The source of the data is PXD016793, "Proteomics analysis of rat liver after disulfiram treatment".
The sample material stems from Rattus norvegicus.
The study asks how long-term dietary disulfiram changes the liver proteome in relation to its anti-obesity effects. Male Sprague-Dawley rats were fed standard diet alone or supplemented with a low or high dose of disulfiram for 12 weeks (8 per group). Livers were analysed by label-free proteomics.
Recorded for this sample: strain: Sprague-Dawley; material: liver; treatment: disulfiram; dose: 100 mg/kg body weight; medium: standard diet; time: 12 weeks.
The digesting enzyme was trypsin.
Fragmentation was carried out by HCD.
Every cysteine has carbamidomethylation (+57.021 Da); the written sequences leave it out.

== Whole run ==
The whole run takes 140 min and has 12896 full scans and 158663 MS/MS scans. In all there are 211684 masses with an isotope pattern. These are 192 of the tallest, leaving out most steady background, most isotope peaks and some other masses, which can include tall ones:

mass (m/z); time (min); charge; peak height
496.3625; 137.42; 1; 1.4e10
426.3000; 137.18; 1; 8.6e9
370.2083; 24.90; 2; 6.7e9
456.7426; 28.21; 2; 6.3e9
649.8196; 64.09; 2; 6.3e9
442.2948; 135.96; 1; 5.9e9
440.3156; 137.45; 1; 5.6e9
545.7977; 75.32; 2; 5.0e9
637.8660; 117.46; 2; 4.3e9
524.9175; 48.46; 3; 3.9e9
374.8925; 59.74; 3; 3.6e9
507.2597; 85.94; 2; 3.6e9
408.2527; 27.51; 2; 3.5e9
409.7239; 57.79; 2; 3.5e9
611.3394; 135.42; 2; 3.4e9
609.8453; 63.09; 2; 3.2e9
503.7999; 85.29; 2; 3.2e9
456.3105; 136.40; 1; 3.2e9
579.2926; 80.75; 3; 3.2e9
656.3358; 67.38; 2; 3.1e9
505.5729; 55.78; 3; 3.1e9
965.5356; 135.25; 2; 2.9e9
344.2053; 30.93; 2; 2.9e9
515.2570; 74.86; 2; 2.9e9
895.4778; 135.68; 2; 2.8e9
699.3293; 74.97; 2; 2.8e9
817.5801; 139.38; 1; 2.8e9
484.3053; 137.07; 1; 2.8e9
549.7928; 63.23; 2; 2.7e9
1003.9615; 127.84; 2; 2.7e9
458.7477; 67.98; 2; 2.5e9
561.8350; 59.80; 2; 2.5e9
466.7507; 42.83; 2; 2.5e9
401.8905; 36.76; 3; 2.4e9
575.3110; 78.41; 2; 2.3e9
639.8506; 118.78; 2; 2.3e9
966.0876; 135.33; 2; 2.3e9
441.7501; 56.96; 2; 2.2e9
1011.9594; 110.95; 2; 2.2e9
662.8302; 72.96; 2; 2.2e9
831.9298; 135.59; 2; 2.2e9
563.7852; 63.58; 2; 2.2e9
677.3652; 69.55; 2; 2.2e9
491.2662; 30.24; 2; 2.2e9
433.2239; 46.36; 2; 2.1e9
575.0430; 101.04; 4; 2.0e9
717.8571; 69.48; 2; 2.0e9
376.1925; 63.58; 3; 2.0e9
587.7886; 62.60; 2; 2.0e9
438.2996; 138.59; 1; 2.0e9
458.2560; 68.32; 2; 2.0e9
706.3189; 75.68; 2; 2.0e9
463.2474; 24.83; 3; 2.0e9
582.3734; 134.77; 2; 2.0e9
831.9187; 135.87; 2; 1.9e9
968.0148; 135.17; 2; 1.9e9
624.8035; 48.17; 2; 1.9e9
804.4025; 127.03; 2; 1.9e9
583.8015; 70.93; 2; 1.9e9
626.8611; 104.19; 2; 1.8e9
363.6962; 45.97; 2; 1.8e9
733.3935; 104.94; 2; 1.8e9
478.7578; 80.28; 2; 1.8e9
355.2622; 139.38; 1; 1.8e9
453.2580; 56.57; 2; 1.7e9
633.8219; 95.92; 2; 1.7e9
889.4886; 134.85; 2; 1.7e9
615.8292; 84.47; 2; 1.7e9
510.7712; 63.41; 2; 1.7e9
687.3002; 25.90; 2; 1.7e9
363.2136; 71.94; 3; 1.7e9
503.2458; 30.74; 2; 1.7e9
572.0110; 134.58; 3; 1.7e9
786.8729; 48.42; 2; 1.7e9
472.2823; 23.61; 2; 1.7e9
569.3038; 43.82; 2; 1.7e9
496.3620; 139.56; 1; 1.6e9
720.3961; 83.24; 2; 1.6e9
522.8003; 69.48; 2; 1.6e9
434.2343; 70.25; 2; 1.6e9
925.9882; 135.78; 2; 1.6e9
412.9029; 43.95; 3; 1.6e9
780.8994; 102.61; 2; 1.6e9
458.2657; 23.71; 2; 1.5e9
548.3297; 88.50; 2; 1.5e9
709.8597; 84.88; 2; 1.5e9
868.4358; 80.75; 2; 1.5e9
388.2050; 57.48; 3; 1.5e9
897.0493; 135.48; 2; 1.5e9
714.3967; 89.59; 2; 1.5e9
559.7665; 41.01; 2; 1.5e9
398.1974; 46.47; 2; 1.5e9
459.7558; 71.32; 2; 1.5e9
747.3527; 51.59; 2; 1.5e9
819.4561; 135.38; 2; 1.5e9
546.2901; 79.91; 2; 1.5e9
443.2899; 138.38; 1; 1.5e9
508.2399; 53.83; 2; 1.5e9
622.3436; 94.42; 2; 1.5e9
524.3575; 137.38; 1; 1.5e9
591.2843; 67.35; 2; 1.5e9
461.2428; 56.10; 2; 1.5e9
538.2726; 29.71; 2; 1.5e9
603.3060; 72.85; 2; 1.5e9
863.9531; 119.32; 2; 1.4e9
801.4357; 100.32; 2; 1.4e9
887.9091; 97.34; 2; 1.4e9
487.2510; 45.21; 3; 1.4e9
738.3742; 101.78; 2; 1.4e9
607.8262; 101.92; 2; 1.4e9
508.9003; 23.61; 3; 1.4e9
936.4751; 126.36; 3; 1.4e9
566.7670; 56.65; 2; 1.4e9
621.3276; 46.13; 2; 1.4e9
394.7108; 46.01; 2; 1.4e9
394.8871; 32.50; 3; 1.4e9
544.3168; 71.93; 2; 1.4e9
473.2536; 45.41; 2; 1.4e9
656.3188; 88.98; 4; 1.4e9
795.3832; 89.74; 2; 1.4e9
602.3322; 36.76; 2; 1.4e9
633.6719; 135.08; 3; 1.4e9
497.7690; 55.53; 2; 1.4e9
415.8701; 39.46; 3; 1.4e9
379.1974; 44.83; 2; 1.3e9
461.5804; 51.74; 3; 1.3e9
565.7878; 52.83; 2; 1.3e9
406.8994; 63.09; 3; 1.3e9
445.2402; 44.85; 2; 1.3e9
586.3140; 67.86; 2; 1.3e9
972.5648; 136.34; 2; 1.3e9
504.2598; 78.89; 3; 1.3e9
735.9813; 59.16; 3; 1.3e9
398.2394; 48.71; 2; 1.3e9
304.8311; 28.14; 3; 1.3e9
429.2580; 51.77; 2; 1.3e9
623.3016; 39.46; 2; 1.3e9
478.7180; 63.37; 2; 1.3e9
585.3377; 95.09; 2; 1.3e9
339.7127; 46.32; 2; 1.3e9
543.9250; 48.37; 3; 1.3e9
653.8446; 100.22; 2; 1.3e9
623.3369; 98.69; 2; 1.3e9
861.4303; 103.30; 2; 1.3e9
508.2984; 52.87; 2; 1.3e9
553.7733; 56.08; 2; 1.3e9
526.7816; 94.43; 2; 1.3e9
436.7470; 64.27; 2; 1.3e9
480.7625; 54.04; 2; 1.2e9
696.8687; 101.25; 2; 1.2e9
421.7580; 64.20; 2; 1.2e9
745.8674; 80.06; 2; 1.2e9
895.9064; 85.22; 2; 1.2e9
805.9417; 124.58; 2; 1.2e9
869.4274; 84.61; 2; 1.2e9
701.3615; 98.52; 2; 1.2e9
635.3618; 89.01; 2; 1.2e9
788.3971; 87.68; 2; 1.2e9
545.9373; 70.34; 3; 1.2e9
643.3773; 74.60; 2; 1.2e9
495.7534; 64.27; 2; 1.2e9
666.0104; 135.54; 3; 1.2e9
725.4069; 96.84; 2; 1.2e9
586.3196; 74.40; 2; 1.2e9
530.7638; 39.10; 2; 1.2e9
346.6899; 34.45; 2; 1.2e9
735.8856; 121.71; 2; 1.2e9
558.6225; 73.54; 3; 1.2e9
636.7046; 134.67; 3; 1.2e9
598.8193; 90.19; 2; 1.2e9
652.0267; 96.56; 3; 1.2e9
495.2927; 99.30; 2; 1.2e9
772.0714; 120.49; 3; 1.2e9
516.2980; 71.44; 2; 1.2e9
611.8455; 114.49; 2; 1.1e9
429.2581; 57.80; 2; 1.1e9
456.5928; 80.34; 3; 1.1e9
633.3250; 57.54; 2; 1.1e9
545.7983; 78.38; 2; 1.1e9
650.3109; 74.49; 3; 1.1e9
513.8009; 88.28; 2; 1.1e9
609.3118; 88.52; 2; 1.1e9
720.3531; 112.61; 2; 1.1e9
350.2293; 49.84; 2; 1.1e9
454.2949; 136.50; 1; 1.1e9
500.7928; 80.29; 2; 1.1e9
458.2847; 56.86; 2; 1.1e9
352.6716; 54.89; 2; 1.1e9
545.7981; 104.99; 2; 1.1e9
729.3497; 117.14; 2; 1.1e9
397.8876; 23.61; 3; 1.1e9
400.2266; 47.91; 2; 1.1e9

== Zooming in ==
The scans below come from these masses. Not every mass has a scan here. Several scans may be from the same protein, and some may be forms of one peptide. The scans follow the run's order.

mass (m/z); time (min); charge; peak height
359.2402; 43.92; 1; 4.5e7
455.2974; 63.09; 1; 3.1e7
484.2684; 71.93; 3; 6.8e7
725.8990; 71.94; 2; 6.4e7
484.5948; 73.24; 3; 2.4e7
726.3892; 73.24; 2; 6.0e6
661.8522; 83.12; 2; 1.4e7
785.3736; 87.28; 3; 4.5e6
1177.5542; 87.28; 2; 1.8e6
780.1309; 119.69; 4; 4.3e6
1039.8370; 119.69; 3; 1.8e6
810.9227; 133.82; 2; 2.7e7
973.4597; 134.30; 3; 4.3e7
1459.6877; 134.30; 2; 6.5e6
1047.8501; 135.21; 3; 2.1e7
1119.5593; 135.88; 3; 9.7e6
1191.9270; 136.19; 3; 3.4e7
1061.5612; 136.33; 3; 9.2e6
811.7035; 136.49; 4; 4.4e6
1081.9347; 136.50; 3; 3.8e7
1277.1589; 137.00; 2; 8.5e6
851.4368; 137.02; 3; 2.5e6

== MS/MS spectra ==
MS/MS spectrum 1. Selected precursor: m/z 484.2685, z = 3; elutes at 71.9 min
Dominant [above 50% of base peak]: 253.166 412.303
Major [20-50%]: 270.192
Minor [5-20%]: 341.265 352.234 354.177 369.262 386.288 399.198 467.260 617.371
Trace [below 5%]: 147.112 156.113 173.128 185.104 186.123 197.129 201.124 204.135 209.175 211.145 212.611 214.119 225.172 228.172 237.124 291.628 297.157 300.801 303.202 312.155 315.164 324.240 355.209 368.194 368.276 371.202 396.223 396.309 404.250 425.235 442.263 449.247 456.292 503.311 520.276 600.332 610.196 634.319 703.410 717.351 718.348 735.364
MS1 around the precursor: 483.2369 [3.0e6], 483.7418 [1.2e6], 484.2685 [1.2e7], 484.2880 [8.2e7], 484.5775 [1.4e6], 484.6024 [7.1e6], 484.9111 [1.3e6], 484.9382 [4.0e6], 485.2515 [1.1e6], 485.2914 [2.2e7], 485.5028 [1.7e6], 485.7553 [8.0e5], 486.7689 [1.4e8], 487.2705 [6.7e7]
Shortlist:
- KYDINTVNVTVGK 0.90
Fragment assignments: y6 (617.37); y2 (204.14); y4 (404.25); y2-H2O (186.12); y3 (303.20); b6 (735.36); b6-NH3 (718.35); b4 (520.28); y5 (503.31); y6-NH3 (600.33); b6-H2O (717.35); b6^2 (368.19); y1 (147.11); b5 (634.32)

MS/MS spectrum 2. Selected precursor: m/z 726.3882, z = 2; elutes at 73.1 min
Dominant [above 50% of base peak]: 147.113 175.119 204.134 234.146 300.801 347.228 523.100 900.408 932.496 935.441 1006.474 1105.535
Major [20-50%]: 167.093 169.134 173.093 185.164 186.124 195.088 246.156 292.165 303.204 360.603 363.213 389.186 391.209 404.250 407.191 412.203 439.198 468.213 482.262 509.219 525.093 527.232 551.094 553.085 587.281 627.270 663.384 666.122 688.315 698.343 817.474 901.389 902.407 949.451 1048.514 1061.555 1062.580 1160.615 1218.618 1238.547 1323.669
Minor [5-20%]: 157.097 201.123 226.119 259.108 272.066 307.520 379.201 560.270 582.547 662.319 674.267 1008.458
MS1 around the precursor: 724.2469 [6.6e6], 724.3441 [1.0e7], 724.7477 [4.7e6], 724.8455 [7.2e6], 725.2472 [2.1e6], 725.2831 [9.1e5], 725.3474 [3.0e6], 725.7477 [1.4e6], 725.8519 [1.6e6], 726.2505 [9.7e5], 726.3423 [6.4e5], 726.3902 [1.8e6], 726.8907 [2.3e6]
Relative to scan 1, this peptide measures about 0.98 Da heavier. Shared peaks include that scan's y1, y2, y3 and y4.
Shortlist:
- KYDIN(deam)TVNVTVGK 0.90
- KYDINTVN(deam)VTVGK 0.05
The peaks do not settle the modification site.
Fragment assignments, taking the likeliest candidate: y1 (147.11); y2 (204.13); y9 (932.50); y4 (404.25); b3 (407.19); y12 (1323.67); y8 (817.47); y3 (303.20); y2-H2O (186.12); b9 (1048.51); b3-H2O (389.19); b2 (292.17); y11 (1160.62); b8 (949.45); a3 (379.20)

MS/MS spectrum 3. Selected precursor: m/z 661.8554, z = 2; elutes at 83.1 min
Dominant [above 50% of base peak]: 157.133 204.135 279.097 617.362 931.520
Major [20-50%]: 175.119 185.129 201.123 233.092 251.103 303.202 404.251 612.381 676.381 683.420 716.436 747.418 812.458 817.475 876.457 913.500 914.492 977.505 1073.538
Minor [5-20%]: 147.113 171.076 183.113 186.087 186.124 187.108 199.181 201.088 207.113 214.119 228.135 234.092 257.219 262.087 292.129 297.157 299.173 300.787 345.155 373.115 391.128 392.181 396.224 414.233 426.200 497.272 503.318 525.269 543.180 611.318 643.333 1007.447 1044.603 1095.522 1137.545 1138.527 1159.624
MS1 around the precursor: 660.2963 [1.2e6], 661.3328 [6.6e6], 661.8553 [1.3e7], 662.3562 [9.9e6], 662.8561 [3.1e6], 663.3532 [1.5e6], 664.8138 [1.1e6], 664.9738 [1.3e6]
Relative to scan 1, this peptide measures about 128.09 Da lighter. Shared peaks include scan 1's y1, y2, y3, y4, y5 and y6. Moved by the same mass: scan 1's b4 to 392.18 (b3 here).
Shortlist:
- YDINTVNVTVGK 0.90
Fragment assignments: b2 (279.10); y9 (931.52); y2 (204.14); y6 (617.36); a2 (251.10); y9-H2O (913.50); y4 (404.25); y8 (817.48); internal-TV (201.12); y7 (716.44); y3 (303.20); y9-NH3 (914.49); y10 (1044.60); internal-VN (214.12); y1 (147.11); internal-TVNV (414.23); internal-IN (228.14); y2-H2O (186.12); b3 (392.18); y11 (1159.62); y5 (503.32); internal-TV-H2O (183.11); y2-NH3 (187.11)

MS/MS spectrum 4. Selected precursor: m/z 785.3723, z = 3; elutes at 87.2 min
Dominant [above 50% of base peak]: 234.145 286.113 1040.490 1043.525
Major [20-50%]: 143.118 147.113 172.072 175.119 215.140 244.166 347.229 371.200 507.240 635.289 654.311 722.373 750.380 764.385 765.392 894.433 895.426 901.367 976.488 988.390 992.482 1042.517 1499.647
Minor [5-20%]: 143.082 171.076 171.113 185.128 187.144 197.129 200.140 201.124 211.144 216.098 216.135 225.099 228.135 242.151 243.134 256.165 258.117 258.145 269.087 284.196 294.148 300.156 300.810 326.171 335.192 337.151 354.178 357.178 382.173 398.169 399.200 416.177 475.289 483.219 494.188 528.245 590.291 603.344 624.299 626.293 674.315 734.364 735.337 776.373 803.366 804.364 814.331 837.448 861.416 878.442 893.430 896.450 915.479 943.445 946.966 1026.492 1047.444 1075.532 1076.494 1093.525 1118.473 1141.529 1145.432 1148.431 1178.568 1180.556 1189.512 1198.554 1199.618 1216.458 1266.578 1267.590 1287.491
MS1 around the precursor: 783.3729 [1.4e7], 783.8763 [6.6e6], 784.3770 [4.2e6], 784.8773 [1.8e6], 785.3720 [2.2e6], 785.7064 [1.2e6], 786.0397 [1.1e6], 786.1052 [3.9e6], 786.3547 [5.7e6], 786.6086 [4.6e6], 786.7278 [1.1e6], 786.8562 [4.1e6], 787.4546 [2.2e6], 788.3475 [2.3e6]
Shortlist:
- GNNIEITLGSDM(ox)TNQM(ox)QQLSK 0.99
Fragment assignments: y2 (234.15); b3 (286.11); y1 (147.11); b2 (172.07); y3 (347.23); y8 (992.48); y6 (750.38); y13 (1499.65); y5 (603.34); b4 (399.20); y9 (1093.53); y2-H2O (216.14); internal-LGS (258.15); b3-NH3 (269.09); b5 (528.25); y4 (475.29); b6-NH3 (624.30); internal-NIE (357.18); y7 (878.44); a3 (258.12); y18-NH3^2 (1026.49); y9-NH3 (1076.49); b8-H2O (837.45); y7-NH3 (861.42); y9-H2O (1075.53); b4-NH3 (382.17)
Another precursor seems to contribute: LPMPHLKDELHHSGWNTCSSCFGDSTK (4+), giving b2 (211.14); y3 (335.19); y5 (507.24); y6 (654.31); y8 (901.37); y10 (1148.43)

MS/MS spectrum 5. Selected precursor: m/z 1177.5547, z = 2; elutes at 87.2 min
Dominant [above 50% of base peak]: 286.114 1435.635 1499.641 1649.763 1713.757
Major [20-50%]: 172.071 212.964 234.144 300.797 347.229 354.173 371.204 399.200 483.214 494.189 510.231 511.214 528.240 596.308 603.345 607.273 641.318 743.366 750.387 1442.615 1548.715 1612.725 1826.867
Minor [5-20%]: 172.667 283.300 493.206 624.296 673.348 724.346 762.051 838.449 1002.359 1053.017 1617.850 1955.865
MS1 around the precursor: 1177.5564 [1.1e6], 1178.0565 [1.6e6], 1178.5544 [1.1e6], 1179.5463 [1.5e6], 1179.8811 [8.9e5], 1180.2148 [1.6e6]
Same neutral mass as scan 4, at another charge and at about the same time. Recurring here: that scan's b3, b4, b5, y2, y3, y5, y6 and y13.
Shortlist:
- GNNIEITLGSDM(ox)TNQM(ox)QQLSK 0.99
Fragment assignments: y13 (1499.64); y13-CH4SO (1435.64); y15 (1713.76); b3 (286.11); b4 (399.20); y2 (234.14); b5 (528.24); y14 (1612.73); y12 (1442.62); a4 (371.20); b6 (641.32); b2 (172.07); y5 (603.35); y16 (1826.87); y3 (347.23); y6 (750.39); b5-NH3 (511.21); b5-H2O (510.23); b6-NH3 (624.30)

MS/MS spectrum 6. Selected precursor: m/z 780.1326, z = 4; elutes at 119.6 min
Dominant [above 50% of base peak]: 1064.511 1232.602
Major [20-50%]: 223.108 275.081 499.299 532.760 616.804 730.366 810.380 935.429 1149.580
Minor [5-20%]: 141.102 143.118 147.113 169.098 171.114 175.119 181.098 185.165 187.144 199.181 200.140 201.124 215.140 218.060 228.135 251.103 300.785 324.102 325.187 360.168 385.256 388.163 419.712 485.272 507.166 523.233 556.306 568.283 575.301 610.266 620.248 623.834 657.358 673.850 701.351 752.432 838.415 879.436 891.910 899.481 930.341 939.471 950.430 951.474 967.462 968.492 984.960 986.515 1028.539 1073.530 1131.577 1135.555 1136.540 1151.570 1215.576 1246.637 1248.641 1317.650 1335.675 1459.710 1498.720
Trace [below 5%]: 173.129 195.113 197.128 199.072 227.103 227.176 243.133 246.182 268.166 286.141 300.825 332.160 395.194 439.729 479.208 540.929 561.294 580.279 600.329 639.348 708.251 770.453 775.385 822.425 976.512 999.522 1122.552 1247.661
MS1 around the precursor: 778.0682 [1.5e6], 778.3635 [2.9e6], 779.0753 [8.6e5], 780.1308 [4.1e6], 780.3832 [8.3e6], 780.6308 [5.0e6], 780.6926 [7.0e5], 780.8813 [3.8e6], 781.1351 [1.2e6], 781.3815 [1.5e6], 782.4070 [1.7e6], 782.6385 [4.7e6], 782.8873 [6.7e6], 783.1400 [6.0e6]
Shortlist:
- AKDLGATIESYVSYCGGLPAPEHSDNPLR 0.99
Fragment assignments: y11 (1232.60); y9 (1064.51); y11^2 (616.80); y9^2 (532.76); internal-CGG (275.08); b11 (1149.58); y14^2 (730.37); y17^2 (935.43); y15^2 (810.38); internal-SY-CO (223.11); y4 (499.30); y7 (838.42); b12 (1248.64); y6 (701.35); b10 (986.52); y10 (1135.56); internal-CGGL (388.16); b10-H2O (968.49); y1 (175.12); internal-SY (251.10); y16^2 (891.91); internal-TI-CO (187.14); b11-H2O (1131.58); internal-TI (215.14); internal-PA (169.10); b7 (657.36); b13-H2O (1317.65); b13 (1335.68); b6 (556.31); internal-YC (324.10); y14 (1459.71); y18^2 (984.96); internal-LG (171.11); y8 (967.46); b9 (899.48); internal-CG (218.06); b8-H2O (752.43); y10^2 (568.28); internal-GGL (228.14); y3 (385.26); internal-NPL (325.19); y7^2 (419.71); b5 (485.27); y8-NH3 (950.43); y11-NH3 (1215.58); b2 (200.14); internal-PA-CO (141.10); b14 (1498.72); internal-LG-CO (143.12); b11^2 (575.30); internal-PE (227.10); internal-PAPE (395.19); b7-H2O (639.35); internal-IE (243.13); b8 (770.45); internal-GLP (268.17); internal-DLG (286.14); internal-TI-H2O (197.13)

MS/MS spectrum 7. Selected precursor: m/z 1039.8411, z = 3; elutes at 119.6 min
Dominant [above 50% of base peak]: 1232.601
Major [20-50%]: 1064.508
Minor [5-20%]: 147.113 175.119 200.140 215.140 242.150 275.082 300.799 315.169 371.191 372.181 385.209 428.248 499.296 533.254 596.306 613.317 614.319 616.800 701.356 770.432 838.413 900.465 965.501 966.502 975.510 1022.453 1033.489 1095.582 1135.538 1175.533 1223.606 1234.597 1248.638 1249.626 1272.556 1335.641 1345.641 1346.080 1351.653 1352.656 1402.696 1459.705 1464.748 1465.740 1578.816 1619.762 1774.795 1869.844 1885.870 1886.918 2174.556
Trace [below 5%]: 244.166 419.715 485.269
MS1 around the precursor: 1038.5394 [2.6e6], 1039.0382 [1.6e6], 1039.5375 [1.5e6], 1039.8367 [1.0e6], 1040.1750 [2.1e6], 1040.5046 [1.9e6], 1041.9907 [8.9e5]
Same neutral mass as scan 6, at another charge and at about the same time. The peaks in common include that scan's y6, y7, y7^2, y9, y10, y11, y11^2 and y14.
Shortlist:
- AKDLGATIESYVSYCGGLPAPEHSDNPLR 0.99
Fragment assignments: y11 (1232.60); y9 (1064.51); y1 (175.12); y4 (499.30); b2 (200.14); internal-LGA (242.15); y7 (838.41); y14 (1459.71); y5 (614.32); y10 (1135.54); b12 (1248.64); y25^2 (1345.64); y17 (1869.84); b3 (315.17); internal-CGG (275.08); y15 (1619.76); y5-H2O (596.31); y6 (701.36); y13 (1402.70); b8 (770.43); b4 (428.25); b18 (1885.87); y11^2 (616.80); internal-TI (215.14); y7^2 (419.72); b5 (485.27)

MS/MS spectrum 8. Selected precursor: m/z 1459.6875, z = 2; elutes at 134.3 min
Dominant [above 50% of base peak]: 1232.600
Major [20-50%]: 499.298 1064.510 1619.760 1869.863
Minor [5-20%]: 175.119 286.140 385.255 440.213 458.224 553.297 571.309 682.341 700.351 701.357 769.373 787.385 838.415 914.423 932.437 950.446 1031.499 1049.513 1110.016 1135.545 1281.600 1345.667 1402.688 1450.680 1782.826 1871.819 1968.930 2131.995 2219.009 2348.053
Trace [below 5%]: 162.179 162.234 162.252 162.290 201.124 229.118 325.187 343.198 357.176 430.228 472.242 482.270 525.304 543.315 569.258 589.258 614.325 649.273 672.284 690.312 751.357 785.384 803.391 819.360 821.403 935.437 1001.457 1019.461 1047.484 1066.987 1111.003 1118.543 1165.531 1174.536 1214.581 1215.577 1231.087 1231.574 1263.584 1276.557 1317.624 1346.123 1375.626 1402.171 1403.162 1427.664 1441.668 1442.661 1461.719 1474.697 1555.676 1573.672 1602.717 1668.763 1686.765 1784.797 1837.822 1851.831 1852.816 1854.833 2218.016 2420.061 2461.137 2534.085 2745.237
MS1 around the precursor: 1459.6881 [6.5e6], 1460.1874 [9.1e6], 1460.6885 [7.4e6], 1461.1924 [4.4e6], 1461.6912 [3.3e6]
Relative to scan 6, this peptide measures about 199.14 Da lighter. Recurring here: that scan's y3, y4, y6, y7, y9, y10, y11 and y17^2. Shifted by that mass: that scan's b5 to 286.14 (b3 here), b7 to 458.22 (b5 here), b8 to 571.31 (b6 here), b9 to 700.35 (b7 here), b10 to 787.39 (b8 here).
Shortlist:
- DLGATIESYVSYCGGLPAPEHSDNPLR 0.99
Fragment assignments: y11 (1232.60); y9 (1064.51); y17 (1869.86); y4 (499.30); y15 (1619.76); y18 (1968.93); y6 (701.36); y7 (838.42); y16 (1782.83); b9-H2O (932.44); b5-H2O (440.21); y20 (2219.01); b6-H2O (553.30); y3 (385.26); b5 (458.22); b10 (1049.51); prec-H2O^2 (1450.68); y1 (175.12); y21 (2348.05); b8-H2O (769.37); y19 (2132.00); b7 (700.35); b10-H2O (1031.50); b9 (950.45); y23^2 (1281.60); b8 (787.39); b7-H2O (682.34); y20^2 (1110.02); b3 (286.14); y10 (1135.55); b6 (571.31); b4 (357.18); b16 (1686.77); y5 (614.33); y21^2 (1174.54); y26^2 (1402.17); y11-NH3 (1215.58); b23 (2420.06); b11-H2O (1118.54); internal-NPL (325.19); b15 (1573.67); b16-H2O (1668.76); b2 (229.12); y17-NH3 (1852.82); y4-NH3 (482.27); y9-NH3 (1047.48); a2 (201.12); y11-H2O (1214.58); y17^2 (935.44); y22 (2461.14); y22^2 (1231.09); b18 (1854.83); y15-NH3 (1602.72); b24 (2534.09); b21 (2218.02); b15-H2O (1555.68); y17-H2O (1851.83); a5 (430.23); internal-LGAT (343.20); a6 (543.32); y21-H2O^2 (1165.53)

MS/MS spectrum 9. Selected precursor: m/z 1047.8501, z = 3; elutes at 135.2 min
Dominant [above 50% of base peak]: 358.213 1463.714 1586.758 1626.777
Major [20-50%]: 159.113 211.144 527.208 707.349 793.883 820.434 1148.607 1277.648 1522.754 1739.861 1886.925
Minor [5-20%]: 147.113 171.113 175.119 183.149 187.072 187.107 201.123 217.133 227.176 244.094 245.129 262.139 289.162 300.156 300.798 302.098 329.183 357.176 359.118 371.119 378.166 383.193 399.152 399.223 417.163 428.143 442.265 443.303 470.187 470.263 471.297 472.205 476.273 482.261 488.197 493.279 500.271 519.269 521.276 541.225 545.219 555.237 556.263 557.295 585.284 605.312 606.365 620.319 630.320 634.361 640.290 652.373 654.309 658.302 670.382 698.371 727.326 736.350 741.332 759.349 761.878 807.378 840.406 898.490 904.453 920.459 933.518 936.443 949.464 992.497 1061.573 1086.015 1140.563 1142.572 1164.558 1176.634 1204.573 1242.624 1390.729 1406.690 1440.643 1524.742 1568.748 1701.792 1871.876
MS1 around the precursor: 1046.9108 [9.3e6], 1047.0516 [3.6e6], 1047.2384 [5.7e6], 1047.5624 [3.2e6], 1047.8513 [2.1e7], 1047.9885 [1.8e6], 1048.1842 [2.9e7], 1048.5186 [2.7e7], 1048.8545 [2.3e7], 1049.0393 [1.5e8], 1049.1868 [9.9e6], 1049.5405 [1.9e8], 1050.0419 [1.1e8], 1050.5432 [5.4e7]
Shortlist:
- SVDDAGITVIGELGLDPGLDHM(ox)LAMETIDK 0.99
Fragment assignments: y14 (1586.76); y14^2 (793.88); y14-CH4SO (1522.75); a2 (159.11); b6-H2O (527.21); y21^2 (1142.57); b6 (545.22); y2 (262.14); b2 (187.11); y20^2 (1086.02); internal-IGE (300.16); y23^2 (1242.62); internal-VIGE (399.22); y14-CH4SO^2 (761.88); b8-H2O (741.33); y4 (476.27); internal-DDAG (359.12); b9-H2O (840.41); y17^2 (936.44); y7 (807.38); b7 (658.30); b4 (417.16); internal-DAGI (357.18); b5-H2O (470.19); b7-H2O (640.29); y10 (1204.57); y6 (736.35); y1 (147.11); y15 (1701.79); y8 (920.46); y5 (605.31); b5 (488.20); y14-H2O (1568.75); internal-DDA (302.10); y10-CH4SO (1140.56); internal-DAG (244.09); y17 (1871.88); b8 (759.35); b4-H2O (399.15); internal-GLDP (383.19)

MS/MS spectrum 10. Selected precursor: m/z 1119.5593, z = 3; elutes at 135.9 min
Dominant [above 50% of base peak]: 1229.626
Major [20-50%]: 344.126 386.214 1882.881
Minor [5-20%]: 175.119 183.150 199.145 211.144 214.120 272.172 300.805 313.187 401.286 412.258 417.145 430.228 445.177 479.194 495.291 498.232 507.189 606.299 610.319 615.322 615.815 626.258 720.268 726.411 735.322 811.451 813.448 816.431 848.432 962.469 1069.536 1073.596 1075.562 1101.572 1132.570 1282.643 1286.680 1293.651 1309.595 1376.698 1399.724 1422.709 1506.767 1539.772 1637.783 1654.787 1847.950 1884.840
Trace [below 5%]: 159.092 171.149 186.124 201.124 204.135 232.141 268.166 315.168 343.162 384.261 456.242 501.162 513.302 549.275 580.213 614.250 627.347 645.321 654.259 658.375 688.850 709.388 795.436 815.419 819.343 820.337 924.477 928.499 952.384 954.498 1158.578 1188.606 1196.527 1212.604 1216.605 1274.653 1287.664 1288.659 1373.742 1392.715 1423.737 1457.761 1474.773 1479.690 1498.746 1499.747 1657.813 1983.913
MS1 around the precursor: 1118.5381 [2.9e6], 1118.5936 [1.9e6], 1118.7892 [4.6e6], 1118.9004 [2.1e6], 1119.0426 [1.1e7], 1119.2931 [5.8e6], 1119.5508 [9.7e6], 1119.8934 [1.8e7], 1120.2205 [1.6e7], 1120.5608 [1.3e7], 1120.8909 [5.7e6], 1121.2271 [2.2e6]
Shortlist:
- VVNVTGGVSFLNSVTPMDYFPGLNLEGYPNR 0.99
Fragment assignments: y11 (1229.63); y3 (386.21); internal-PMD (344.13); y16 (1882.88); y5 (606.30); y8 (962.47); y12 (1376.70); b3 (313.19); y1 (175.12); y11^2 (615.32); internal-PMDY (507.19); y10 (1132.57); y13 (1539.77); b8 (726.41); y7 (848.43); b4 (412.26); internal-TPMD (445.18); y14-NH3 (1637.78); y9 (1075.56); b11 (1073.60); b9 (813.45); b5-H2O (495.29); y14 (1654.79); b7-NH3 (610.32); y26^2 (1422.71); b2 (199.15); internal-VN (214.12); a4 (384.26); y4 (549.28); internal-VN-CO (186.12); b7 (627.35); b5 (513.30); y17 (1983.91); internal-PMDYF (654.26); y11-NH3 (1212.60); a2 (171.15); b15 (1474.77); internal-NVT (315.17); b9-H2O (795.44); b14 (1373.74); y12^2 (688.85); b15-NH3 (1457.76); internal-PGL (268.17); b13 (1274.65); b8-NH3 (709.39); internal-VT (201.12)

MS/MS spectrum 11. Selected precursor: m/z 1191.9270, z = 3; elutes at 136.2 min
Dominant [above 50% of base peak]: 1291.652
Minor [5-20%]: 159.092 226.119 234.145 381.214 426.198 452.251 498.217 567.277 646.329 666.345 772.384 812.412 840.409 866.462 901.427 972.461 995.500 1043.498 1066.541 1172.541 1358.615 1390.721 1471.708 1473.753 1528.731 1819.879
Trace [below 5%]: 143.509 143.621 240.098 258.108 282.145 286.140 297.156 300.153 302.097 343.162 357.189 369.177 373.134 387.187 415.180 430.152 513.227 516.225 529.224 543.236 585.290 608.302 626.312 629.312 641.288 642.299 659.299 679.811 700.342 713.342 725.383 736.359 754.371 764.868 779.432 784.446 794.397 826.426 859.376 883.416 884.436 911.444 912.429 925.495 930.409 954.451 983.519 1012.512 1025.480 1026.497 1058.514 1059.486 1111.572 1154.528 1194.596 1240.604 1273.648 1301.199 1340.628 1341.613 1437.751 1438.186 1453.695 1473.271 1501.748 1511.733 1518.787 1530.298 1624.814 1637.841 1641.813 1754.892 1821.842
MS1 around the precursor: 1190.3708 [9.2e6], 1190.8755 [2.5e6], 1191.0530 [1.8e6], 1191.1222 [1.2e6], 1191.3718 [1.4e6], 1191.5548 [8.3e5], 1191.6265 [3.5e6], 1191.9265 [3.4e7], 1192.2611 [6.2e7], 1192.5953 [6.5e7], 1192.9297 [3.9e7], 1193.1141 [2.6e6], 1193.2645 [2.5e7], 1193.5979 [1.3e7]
Shortlist:
- LGGDSTQLEAAEWLGLLGDEQVPQAESIVDAFSK 0.98
Fragment assignments: y12 (1291.65); y12^2 (646.33); b12 (1172.54); y10 (1066.54); y5 (567.28); y6 (666.35); y8 (866.46); y13 (1390.72); y17 (1819.88); internal-PQ (226.12); internal-PQAE (426.20); b13 (1358.62); W immonium (159.09); y2 (234.15); b15 (1528.73); y9 (995.50); b14 (1471.71); b11 (1043.50); y4 (452.25); b9 (901.43); b10 (972.46); b8 (772.38); y3 (381.21); b7 (659.30); internal-PQA (297.16); b16 (1641.81); y12-H2O (1273.65); internal-EQ (258.11); y14 (1518.79); b12-H2O (1154.53); b9-H2O (883.42); internal-LGD (286.14); y11 (1194.60); b6-H2O (513.23); internal-PQAESI (626.31); y7 (779.43); internal-EQ-H2O (240.10); y14-NH3 (1501.75); b8-H2O (754.37); b17 (1754.89); b7-H2O (641.29); b10-H2O (954.45); internal-GDE (302.10); internal-LGDE (415.18); b14-H2O (1453.70); b11-H2O (1025.48); b4 (343.16); internal-DEQ (373.13)

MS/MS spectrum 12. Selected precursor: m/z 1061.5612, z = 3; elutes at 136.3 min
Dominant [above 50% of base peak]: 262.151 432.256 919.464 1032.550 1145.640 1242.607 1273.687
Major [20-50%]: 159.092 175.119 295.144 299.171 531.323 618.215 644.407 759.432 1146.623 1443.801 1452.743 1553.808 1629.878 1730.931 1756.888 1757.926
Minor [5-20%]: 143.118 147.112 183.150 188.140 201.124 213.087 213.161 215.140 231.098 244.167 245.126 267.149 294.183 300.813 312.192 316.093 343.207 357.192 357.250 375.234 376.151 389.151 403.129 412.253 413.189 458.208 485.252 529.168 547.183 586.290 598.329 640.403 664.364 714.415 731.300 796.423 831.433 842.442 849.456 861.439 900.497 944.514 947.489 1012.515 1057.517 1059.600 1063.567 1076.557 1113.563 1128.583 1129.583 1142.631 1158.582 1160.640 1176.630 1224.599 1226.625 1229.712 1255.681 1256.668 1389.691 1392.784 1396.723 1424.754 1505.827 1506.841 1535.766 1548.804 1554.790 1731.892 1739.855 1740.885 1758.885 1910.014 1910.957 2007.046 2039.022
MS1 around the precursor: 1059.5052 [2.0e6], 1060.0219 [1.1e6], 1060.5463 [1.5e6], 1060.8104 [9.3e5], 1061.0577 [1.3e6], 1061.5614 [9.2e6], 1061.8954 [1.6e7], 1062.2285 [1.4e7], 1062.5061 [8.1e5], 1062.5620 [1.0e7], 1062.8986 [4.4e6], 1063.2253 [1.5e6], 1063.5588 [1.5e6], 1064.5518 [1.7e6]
Shortlist:
- ETYPALRPEANPLTWK(ac)QLLCDLVGISR 0.90
Fragment assignments: y4 (432.26); y9 (1032.55); y8 (919.46); y2 (262.15); y11 (1273.69); y10 (1145.64); b11 (1242.61); b14 (1553.81); y12 (1443.80); b13 (1452.74); y13 (1629.88); y7 (759.43); y5 (531.32); internal-K(ac)Q (299.17); y6 (644.41); y14 (1730.93); y1 (175.12); W immonium (159.09); b15 (1739.86); y11-NH3 (1256.67); internal-WK(ac) (357.19); b14-H2O (1535.77); b7 (831.43); y3 (375.23); internal-WK(ac)Q (485.25); b11-H2O (1224.60); internal-IS (201.12); y18^2 (1063.57); y2-NH3 (245.13); b3-H2O (376.15); b2-H2O (213.09); y11-H2O (1255.68); b16 (1910.01); internal-LV (213.16); a13 (1424.75); y20^2 (1176.63); internal-LCD (389.15); b2 (231.10); internal-LT (215.14); b9 (1057.52); internal-PLT-H2O (294.18); internal-K(ac)QL (412.25); K(ac) immonium (143.12); b10 (1128.58); b15-H2O^2 (861.44); internal-PLT (312.19)

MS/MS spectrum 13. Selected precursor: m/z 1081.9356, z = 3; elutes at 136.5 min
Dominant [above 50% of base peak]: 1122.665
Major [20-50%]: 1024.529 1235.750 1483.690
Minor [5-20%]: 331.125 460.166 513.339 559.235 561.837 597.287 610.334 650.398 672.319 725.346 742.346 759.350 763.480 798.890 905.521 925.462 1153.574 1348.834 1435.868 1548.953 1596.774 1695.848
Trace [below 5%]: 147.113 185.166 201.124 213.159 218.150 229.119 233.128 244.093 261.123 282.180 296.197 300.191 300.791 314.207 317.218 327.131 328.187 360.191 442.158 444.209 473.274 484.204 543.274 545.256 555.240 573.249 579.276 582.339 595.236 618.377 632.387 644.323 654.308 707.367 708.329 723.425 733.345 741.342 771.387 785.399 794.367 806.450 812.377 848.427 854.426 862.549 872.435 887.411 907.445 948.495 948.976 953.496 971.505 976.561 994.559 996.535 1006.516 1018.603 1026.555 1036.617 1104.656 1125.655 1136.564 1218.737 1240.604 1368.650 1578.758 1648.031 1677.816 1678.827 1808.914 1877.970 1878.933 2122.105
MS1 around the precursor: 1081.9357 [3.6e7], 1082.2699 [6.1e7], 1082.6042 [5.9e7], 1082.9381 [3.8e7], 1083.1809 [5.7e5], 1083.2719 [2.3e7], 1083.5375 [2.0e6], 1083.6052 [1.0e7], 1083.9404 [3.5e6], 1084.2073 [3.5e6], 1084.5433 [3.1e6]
Shortlist:
- (pyro)-QEDKLQSLVESQDLVISLLPYVLHPVVAK 0.99
Fragment assignments: y10 (1122.67); b9 (1024.53); b13 (1483.69); y11 (1235.75); b6 (725.35); y5 (513.34); y13 (1435.87); b8 (925.46); b14 (1596.77); b10 (1153.57); y14 (1548.95); internal-ESQD (460.17); internal-PYVLH (610.33); y6 (650.40); b15 (1695.85); y12 (1348.83); y10^2 (561.84); internal-SQD (331.13); b5 (597.29); b14^2 (798.89); y7 (763.48); b13^2 (742.35); y2-NH3 (201.12); b15^2 (848.43); y8 (862.55); internal-PVV (296.20); internal-PYV (360.19); b9-H2O (1006.52); b7 (812.38); internal-PY (261.12); b17-NH3 (1878.93); y2 (218.15); b8-H2O (907.45); b11 (1240.60); internal-PY-CO (233.13); internal-LPYV (473.27); y15 (1648.03); b5-H2O (579.28); y11^2 (618.38); y3 (317.22); internal-QD (244.09); internal-VESQ (444.21); internal-ISL (314.21); internal-LV (213.16); b15-NH3 (1678.83); internal-VE (229.12); b4 (484.20); y3-NH3 (300.19); b14-H2O (1578.76); internal-LV-CO (185.17); internal-DLV (328.19); b15-H2O (1677.82); a9 (996.54); b16 (1808.91); b7-H2O (794.37); b13-H2O^2 (733.35); y1 (147.11)

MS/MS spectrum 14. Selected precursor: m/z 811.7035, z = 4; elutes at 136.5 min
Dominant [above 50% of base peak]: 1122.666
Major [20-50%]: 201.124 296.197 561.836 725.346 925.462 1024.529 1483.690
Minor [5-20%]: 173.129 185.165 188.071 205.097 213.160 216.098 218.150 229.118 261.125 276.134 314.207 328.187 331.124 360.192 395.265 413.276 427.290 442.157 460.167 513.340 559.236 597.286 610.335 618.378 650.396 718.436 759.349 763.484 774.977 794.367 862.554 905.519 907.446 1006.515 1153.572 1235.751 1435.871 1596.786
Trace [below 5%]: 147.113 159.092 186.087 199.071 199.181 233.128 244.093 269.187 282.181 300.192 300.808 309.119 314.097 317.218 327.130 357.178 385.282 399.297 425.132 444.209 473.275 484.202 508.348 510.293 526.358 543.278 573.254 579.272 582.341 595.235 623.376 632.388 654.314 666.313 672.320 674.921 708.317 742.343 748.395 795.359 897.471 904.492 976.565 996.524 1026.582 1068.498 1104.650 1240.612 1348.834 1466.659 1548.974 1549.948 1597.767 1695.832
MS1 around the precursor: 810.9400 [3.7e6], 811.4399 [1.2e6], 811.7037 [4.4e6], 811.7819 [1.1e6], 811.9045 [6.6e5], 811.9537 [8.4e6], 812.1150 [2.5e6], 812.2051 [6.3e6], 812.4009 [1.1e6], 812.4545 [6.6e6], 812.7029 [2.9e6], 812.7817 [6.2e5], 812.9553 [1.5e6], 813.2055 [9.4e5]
The same neutral mass as scan 13, in a different charge state and at about the same time. Recurring here: scan 13's y7, y8, y10, y10^2, y11, y11^2, y12 and y13.
Shortlist:
- (pyro)-QEDKLQSLVESQDLVISLLPYVLHPVVAK 0.99
Fragment assignments: y10 (1122.67); y10^2 (561.84); b13 (1483.69); b9 (1024.53); internal-PVV (296.20); b8 (925.46); y2-NH3 (201.12); b6 (725.35); internal-ISL (314.21); y5 (513.34); internal-SQD (331.12); y6 (650.40); internal-ESQD (460.17); y7 (763.48); b10 (1153.57); y11 (1235.75); internal-VE (229.12); internal-PYVLH (610.34); b5 (597.29); y8 (862.55); internal-LV-CO (185.17); y13 (1435.87); y11^2 (618.38); internal-LVIS (413.28); b7-H2O (794.37); internal-LV (213.16); internal-DLV (328.19); internal-QS (216.10); b9-H2O (1006.52); internal-PY (261.13); b8-H2O (907.45); b14 (1596.79); internal-ISLL (427.29); internal-PYV (360.19); y14^2 (774.98); y2 (218.15); y13^2 (718.44); y3-NH3 (300.19); internal-QD (244.09); internal-VESQ (444.21); b5-H2O (579.27); internal-PY-CO (233.13); internal-LPYV (473.28); b13^2 (742.34); b11 (1240.61); b6-NH3 (708.32); b4 (484.20); a8 (897.47); y3 (317.22); b13-NH3 (1466.66); internal-QDL (357.18); y1 (147.11); y12^2 (674.92); b15 (1695.83); y12 (1348.83)

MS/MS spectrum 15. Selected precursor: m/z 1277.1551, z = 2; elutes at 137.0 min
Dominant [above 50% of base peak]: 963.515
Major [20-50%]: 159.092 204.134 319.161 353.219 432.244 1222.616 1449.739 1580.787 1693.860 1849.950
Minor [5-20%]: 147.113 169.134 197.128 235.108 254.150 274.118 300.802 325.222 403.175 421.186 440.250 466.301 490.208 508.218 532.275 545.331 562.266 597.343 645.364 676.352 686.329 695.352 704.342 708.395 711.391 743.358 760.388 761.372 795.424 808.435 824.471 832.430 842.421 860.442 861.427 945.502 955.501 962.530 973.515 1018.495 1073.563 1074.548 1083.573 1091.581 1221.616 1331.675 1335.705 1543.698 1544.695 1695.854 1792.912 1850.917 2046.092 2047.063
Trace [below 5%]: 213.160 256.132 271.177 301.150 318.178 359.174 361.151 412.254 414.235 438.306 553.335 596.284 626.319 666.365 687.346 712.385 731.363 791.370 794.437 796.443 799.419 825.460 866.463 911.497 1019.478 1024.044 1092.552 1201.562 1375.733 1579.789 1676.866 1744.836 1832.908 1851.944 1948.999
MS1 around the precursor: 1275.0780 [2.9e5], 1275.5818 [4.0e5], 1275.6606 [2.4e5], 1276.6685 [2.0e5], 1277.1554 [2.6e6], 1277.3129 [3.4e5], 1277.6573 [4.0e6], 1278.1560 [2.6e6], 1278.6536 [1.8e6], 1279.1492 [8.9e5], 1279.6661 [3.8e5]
Shortlist:
- FSWSPVGVLMNIMQPASYLLN(deam)GK 0.98
Fragment assignments: y9 (963.52); y3 (319.16); y11 (1222.62); y15 (1693.86); W immonium (159.09); y14 (1580.79); y2 (204.13); y13 (1449.74); internal-PVGV (353.22); y4 (432.24); y17 (1849.95); y10-NH3 (1074.55); y7 (795.42); y19 (2046.09); y9-H2O (945.50); internal-PVG (254.15); b4-H2O (490.21); internal-PVGVL (466.30); y5 (545.33); b4 (508.22); b3-H2O (403.18); y10 (1091.58); internal-PV-CO (169.13); internal-SW (274.12); b8-H2O (842.42); internal-PV (197.13); internal-PASYLL (645.36); y12 (1335.71); b2 (235.11); b8 (860.44); y10-H2O (1073.56); y6 (708.40); internal-PASYL (532.28); b9-H2O (955.50); b7 (761.37); internal-PVGVLM (597.34); b6 (704.34); b12 (1331.68); b9 (973.52); y16 (1792.91); b6-H2O (686.33); b7-H2O (743.36); a8 (832.43); b3 (421.19); y1 (147.11); internal-SWS (361.15); internal-LMN (359.17); internal-VL (213.16); y3-H2O (301.15); y8 (866.46); b11-NH3 (1201.56); y18 (1949.00); y4-H2O (414.24); internal-PAS (256.13); y17-NH3 (1832.91)

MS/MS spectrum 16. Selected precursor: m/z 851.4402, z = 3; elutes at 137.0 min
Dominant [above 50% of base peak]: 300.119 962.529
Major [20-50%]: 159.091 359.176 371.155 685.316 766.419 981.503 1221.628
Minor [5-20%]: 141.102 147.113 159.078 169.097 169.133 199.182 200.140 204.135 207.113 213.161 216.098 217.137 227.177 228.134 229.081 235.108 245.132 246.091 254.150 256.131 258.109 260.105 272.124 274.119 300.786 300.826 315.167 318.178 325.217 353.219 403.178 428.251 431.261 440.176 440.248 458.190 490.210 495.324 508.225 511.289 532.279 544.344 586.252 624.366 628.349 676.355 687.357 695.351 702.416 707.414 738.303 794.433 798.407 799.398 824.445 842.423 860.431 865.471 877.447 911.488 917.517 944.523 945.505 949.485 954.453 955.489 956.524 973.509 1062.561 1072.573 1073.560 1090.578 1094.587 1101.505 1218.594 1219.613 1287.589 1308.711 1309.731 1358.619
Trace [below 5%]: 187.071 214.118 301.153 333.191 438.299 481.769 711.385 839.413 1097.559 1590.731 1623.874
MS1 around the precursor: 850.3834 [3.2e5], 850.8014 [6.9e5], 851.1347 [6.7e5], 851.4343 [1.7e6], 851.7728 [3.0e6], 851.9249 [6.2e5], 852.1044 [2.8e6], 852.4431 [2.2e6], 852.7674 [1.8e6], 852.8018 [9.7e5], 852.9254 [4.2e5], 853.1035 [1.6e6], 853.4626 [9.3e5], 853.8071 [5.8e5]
Relative to scan 15, this peptide measures about 1.00 Da lighter. Recurring here: that scan's b2, b4, b8, b9, y1 and y2. Moved by the same mass: scan 15's y5 to 544.34, y6 to 707.41, y7 to 794.43, y8 to 865.47, y9 to 962.53.
Shortlist:
- FSWSPVGVLMNIMQPASYLLNGK 0.99
Fragment assignments: y9 (962.53); W immonium (159.09); internal-LMN (359.18); y11 (1221.63); y7 (794.43); y10-NH3 (1073.56); y4 (431.26); y9-NH3 (945.51); y1 (147.11); y10 (1090.58); y3 (318.18); b8 (860.43); b8-H2O (842.42); b2 (235.11); b9 (973.51); y5 (544.34); y8 (865.47); b9-H2O (955.49); y6 (707.41); a2 (207.11); b3-H2O (403.18); internal-PVGV (353.22); y9-H2O (944.52); b11 (1218.59); b4 (508.23); internal-PASYL (532.28); internal-PVG (254.15); b4-H2O (490.21); y10-H2O (1072.57); internal-PAS (256.13); y2 (204.14); y3-NH3 (301.15); y9^2 (481.77)

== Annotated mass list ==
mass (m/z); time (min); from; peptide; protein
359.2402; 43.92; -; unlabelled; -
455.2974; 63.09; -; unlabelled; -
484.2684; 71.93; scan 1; KYDINTVNVTVGK; Aass
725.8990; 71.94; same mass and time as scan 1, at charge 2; KYDINTVNVTVGK; Aass
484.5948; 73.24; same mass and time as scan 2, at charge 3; KYDIN(deam)TVNVTVGK (site uncertain); Aass
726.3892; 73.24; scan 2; KYDIN(deam)TVNVTVGK (site uncertain); Aass
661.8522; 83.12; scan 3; YDINTVNVTVGK; Aass
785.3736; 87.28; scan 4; GNNIEITLGSDM(ox)TNQM(ox)QQLSK; Aass
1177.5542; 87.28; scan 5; GNNIEITLGSDM(ox)TNQM(ox)QQLSK; Aass
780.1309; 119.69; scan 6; AKDLGATIESYVSYCGGLPAPEHSDNPLR; Aass
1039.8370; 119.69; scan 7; AKDLGATIESYVSYCGGLPAPEHSDNPLR; Aass
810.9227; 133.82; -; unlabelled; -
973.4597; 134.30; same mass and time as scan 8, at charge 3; DLGATIESYVSYCGGLPAPEHSDNPLR; Aass
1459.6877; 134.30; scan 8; DLGATIESYVSYCGGLPAPEHSDNPLR; Aass
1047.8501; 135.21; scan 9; SVDDAGITVIGELGLDPGLDHM(ox)LAMETIDK; Aass
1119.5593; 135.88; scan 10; VVNVTGGVSFLNSVTPMDYFPGLNLEGYPNR; Aass
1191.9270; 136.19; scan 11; LGGDSTQLEAAEWLGLLGDEQVPQAESIVDAFSK; Aass
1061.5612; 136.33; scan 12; ETYPALRPEANPLTWK(ac)QLLCDLVGISR; Aass
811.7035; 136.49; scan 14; (pyro)-QEDKLQSLVESQDLVISLLPYVLHPVVAK; Aass
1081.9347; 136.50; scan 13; (pyro)-QEDKLQSLVESQDLVISLLPYVLHPVVAK; Aass
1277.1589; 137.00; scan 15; FSWSPVGVLMNIMQPASYLLN(deam)GK; Aass
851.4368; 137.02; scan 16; FSWSPVGVLMNIMQPASYLLNGK; Aass

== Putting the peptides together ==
- Scans 1, 2, 3, 4, 5, 6, 7, 8, 9, 10, 11, 12, 13, 14, 15 and 16: 11 peptides of Alpha-aminoadipic semialdehyde synthase, mitochondrial (Aass, A2VCW9). These scans cover residues 502-564, 589-647, 650-703, 746-772 and 787-820 of its 926 residues.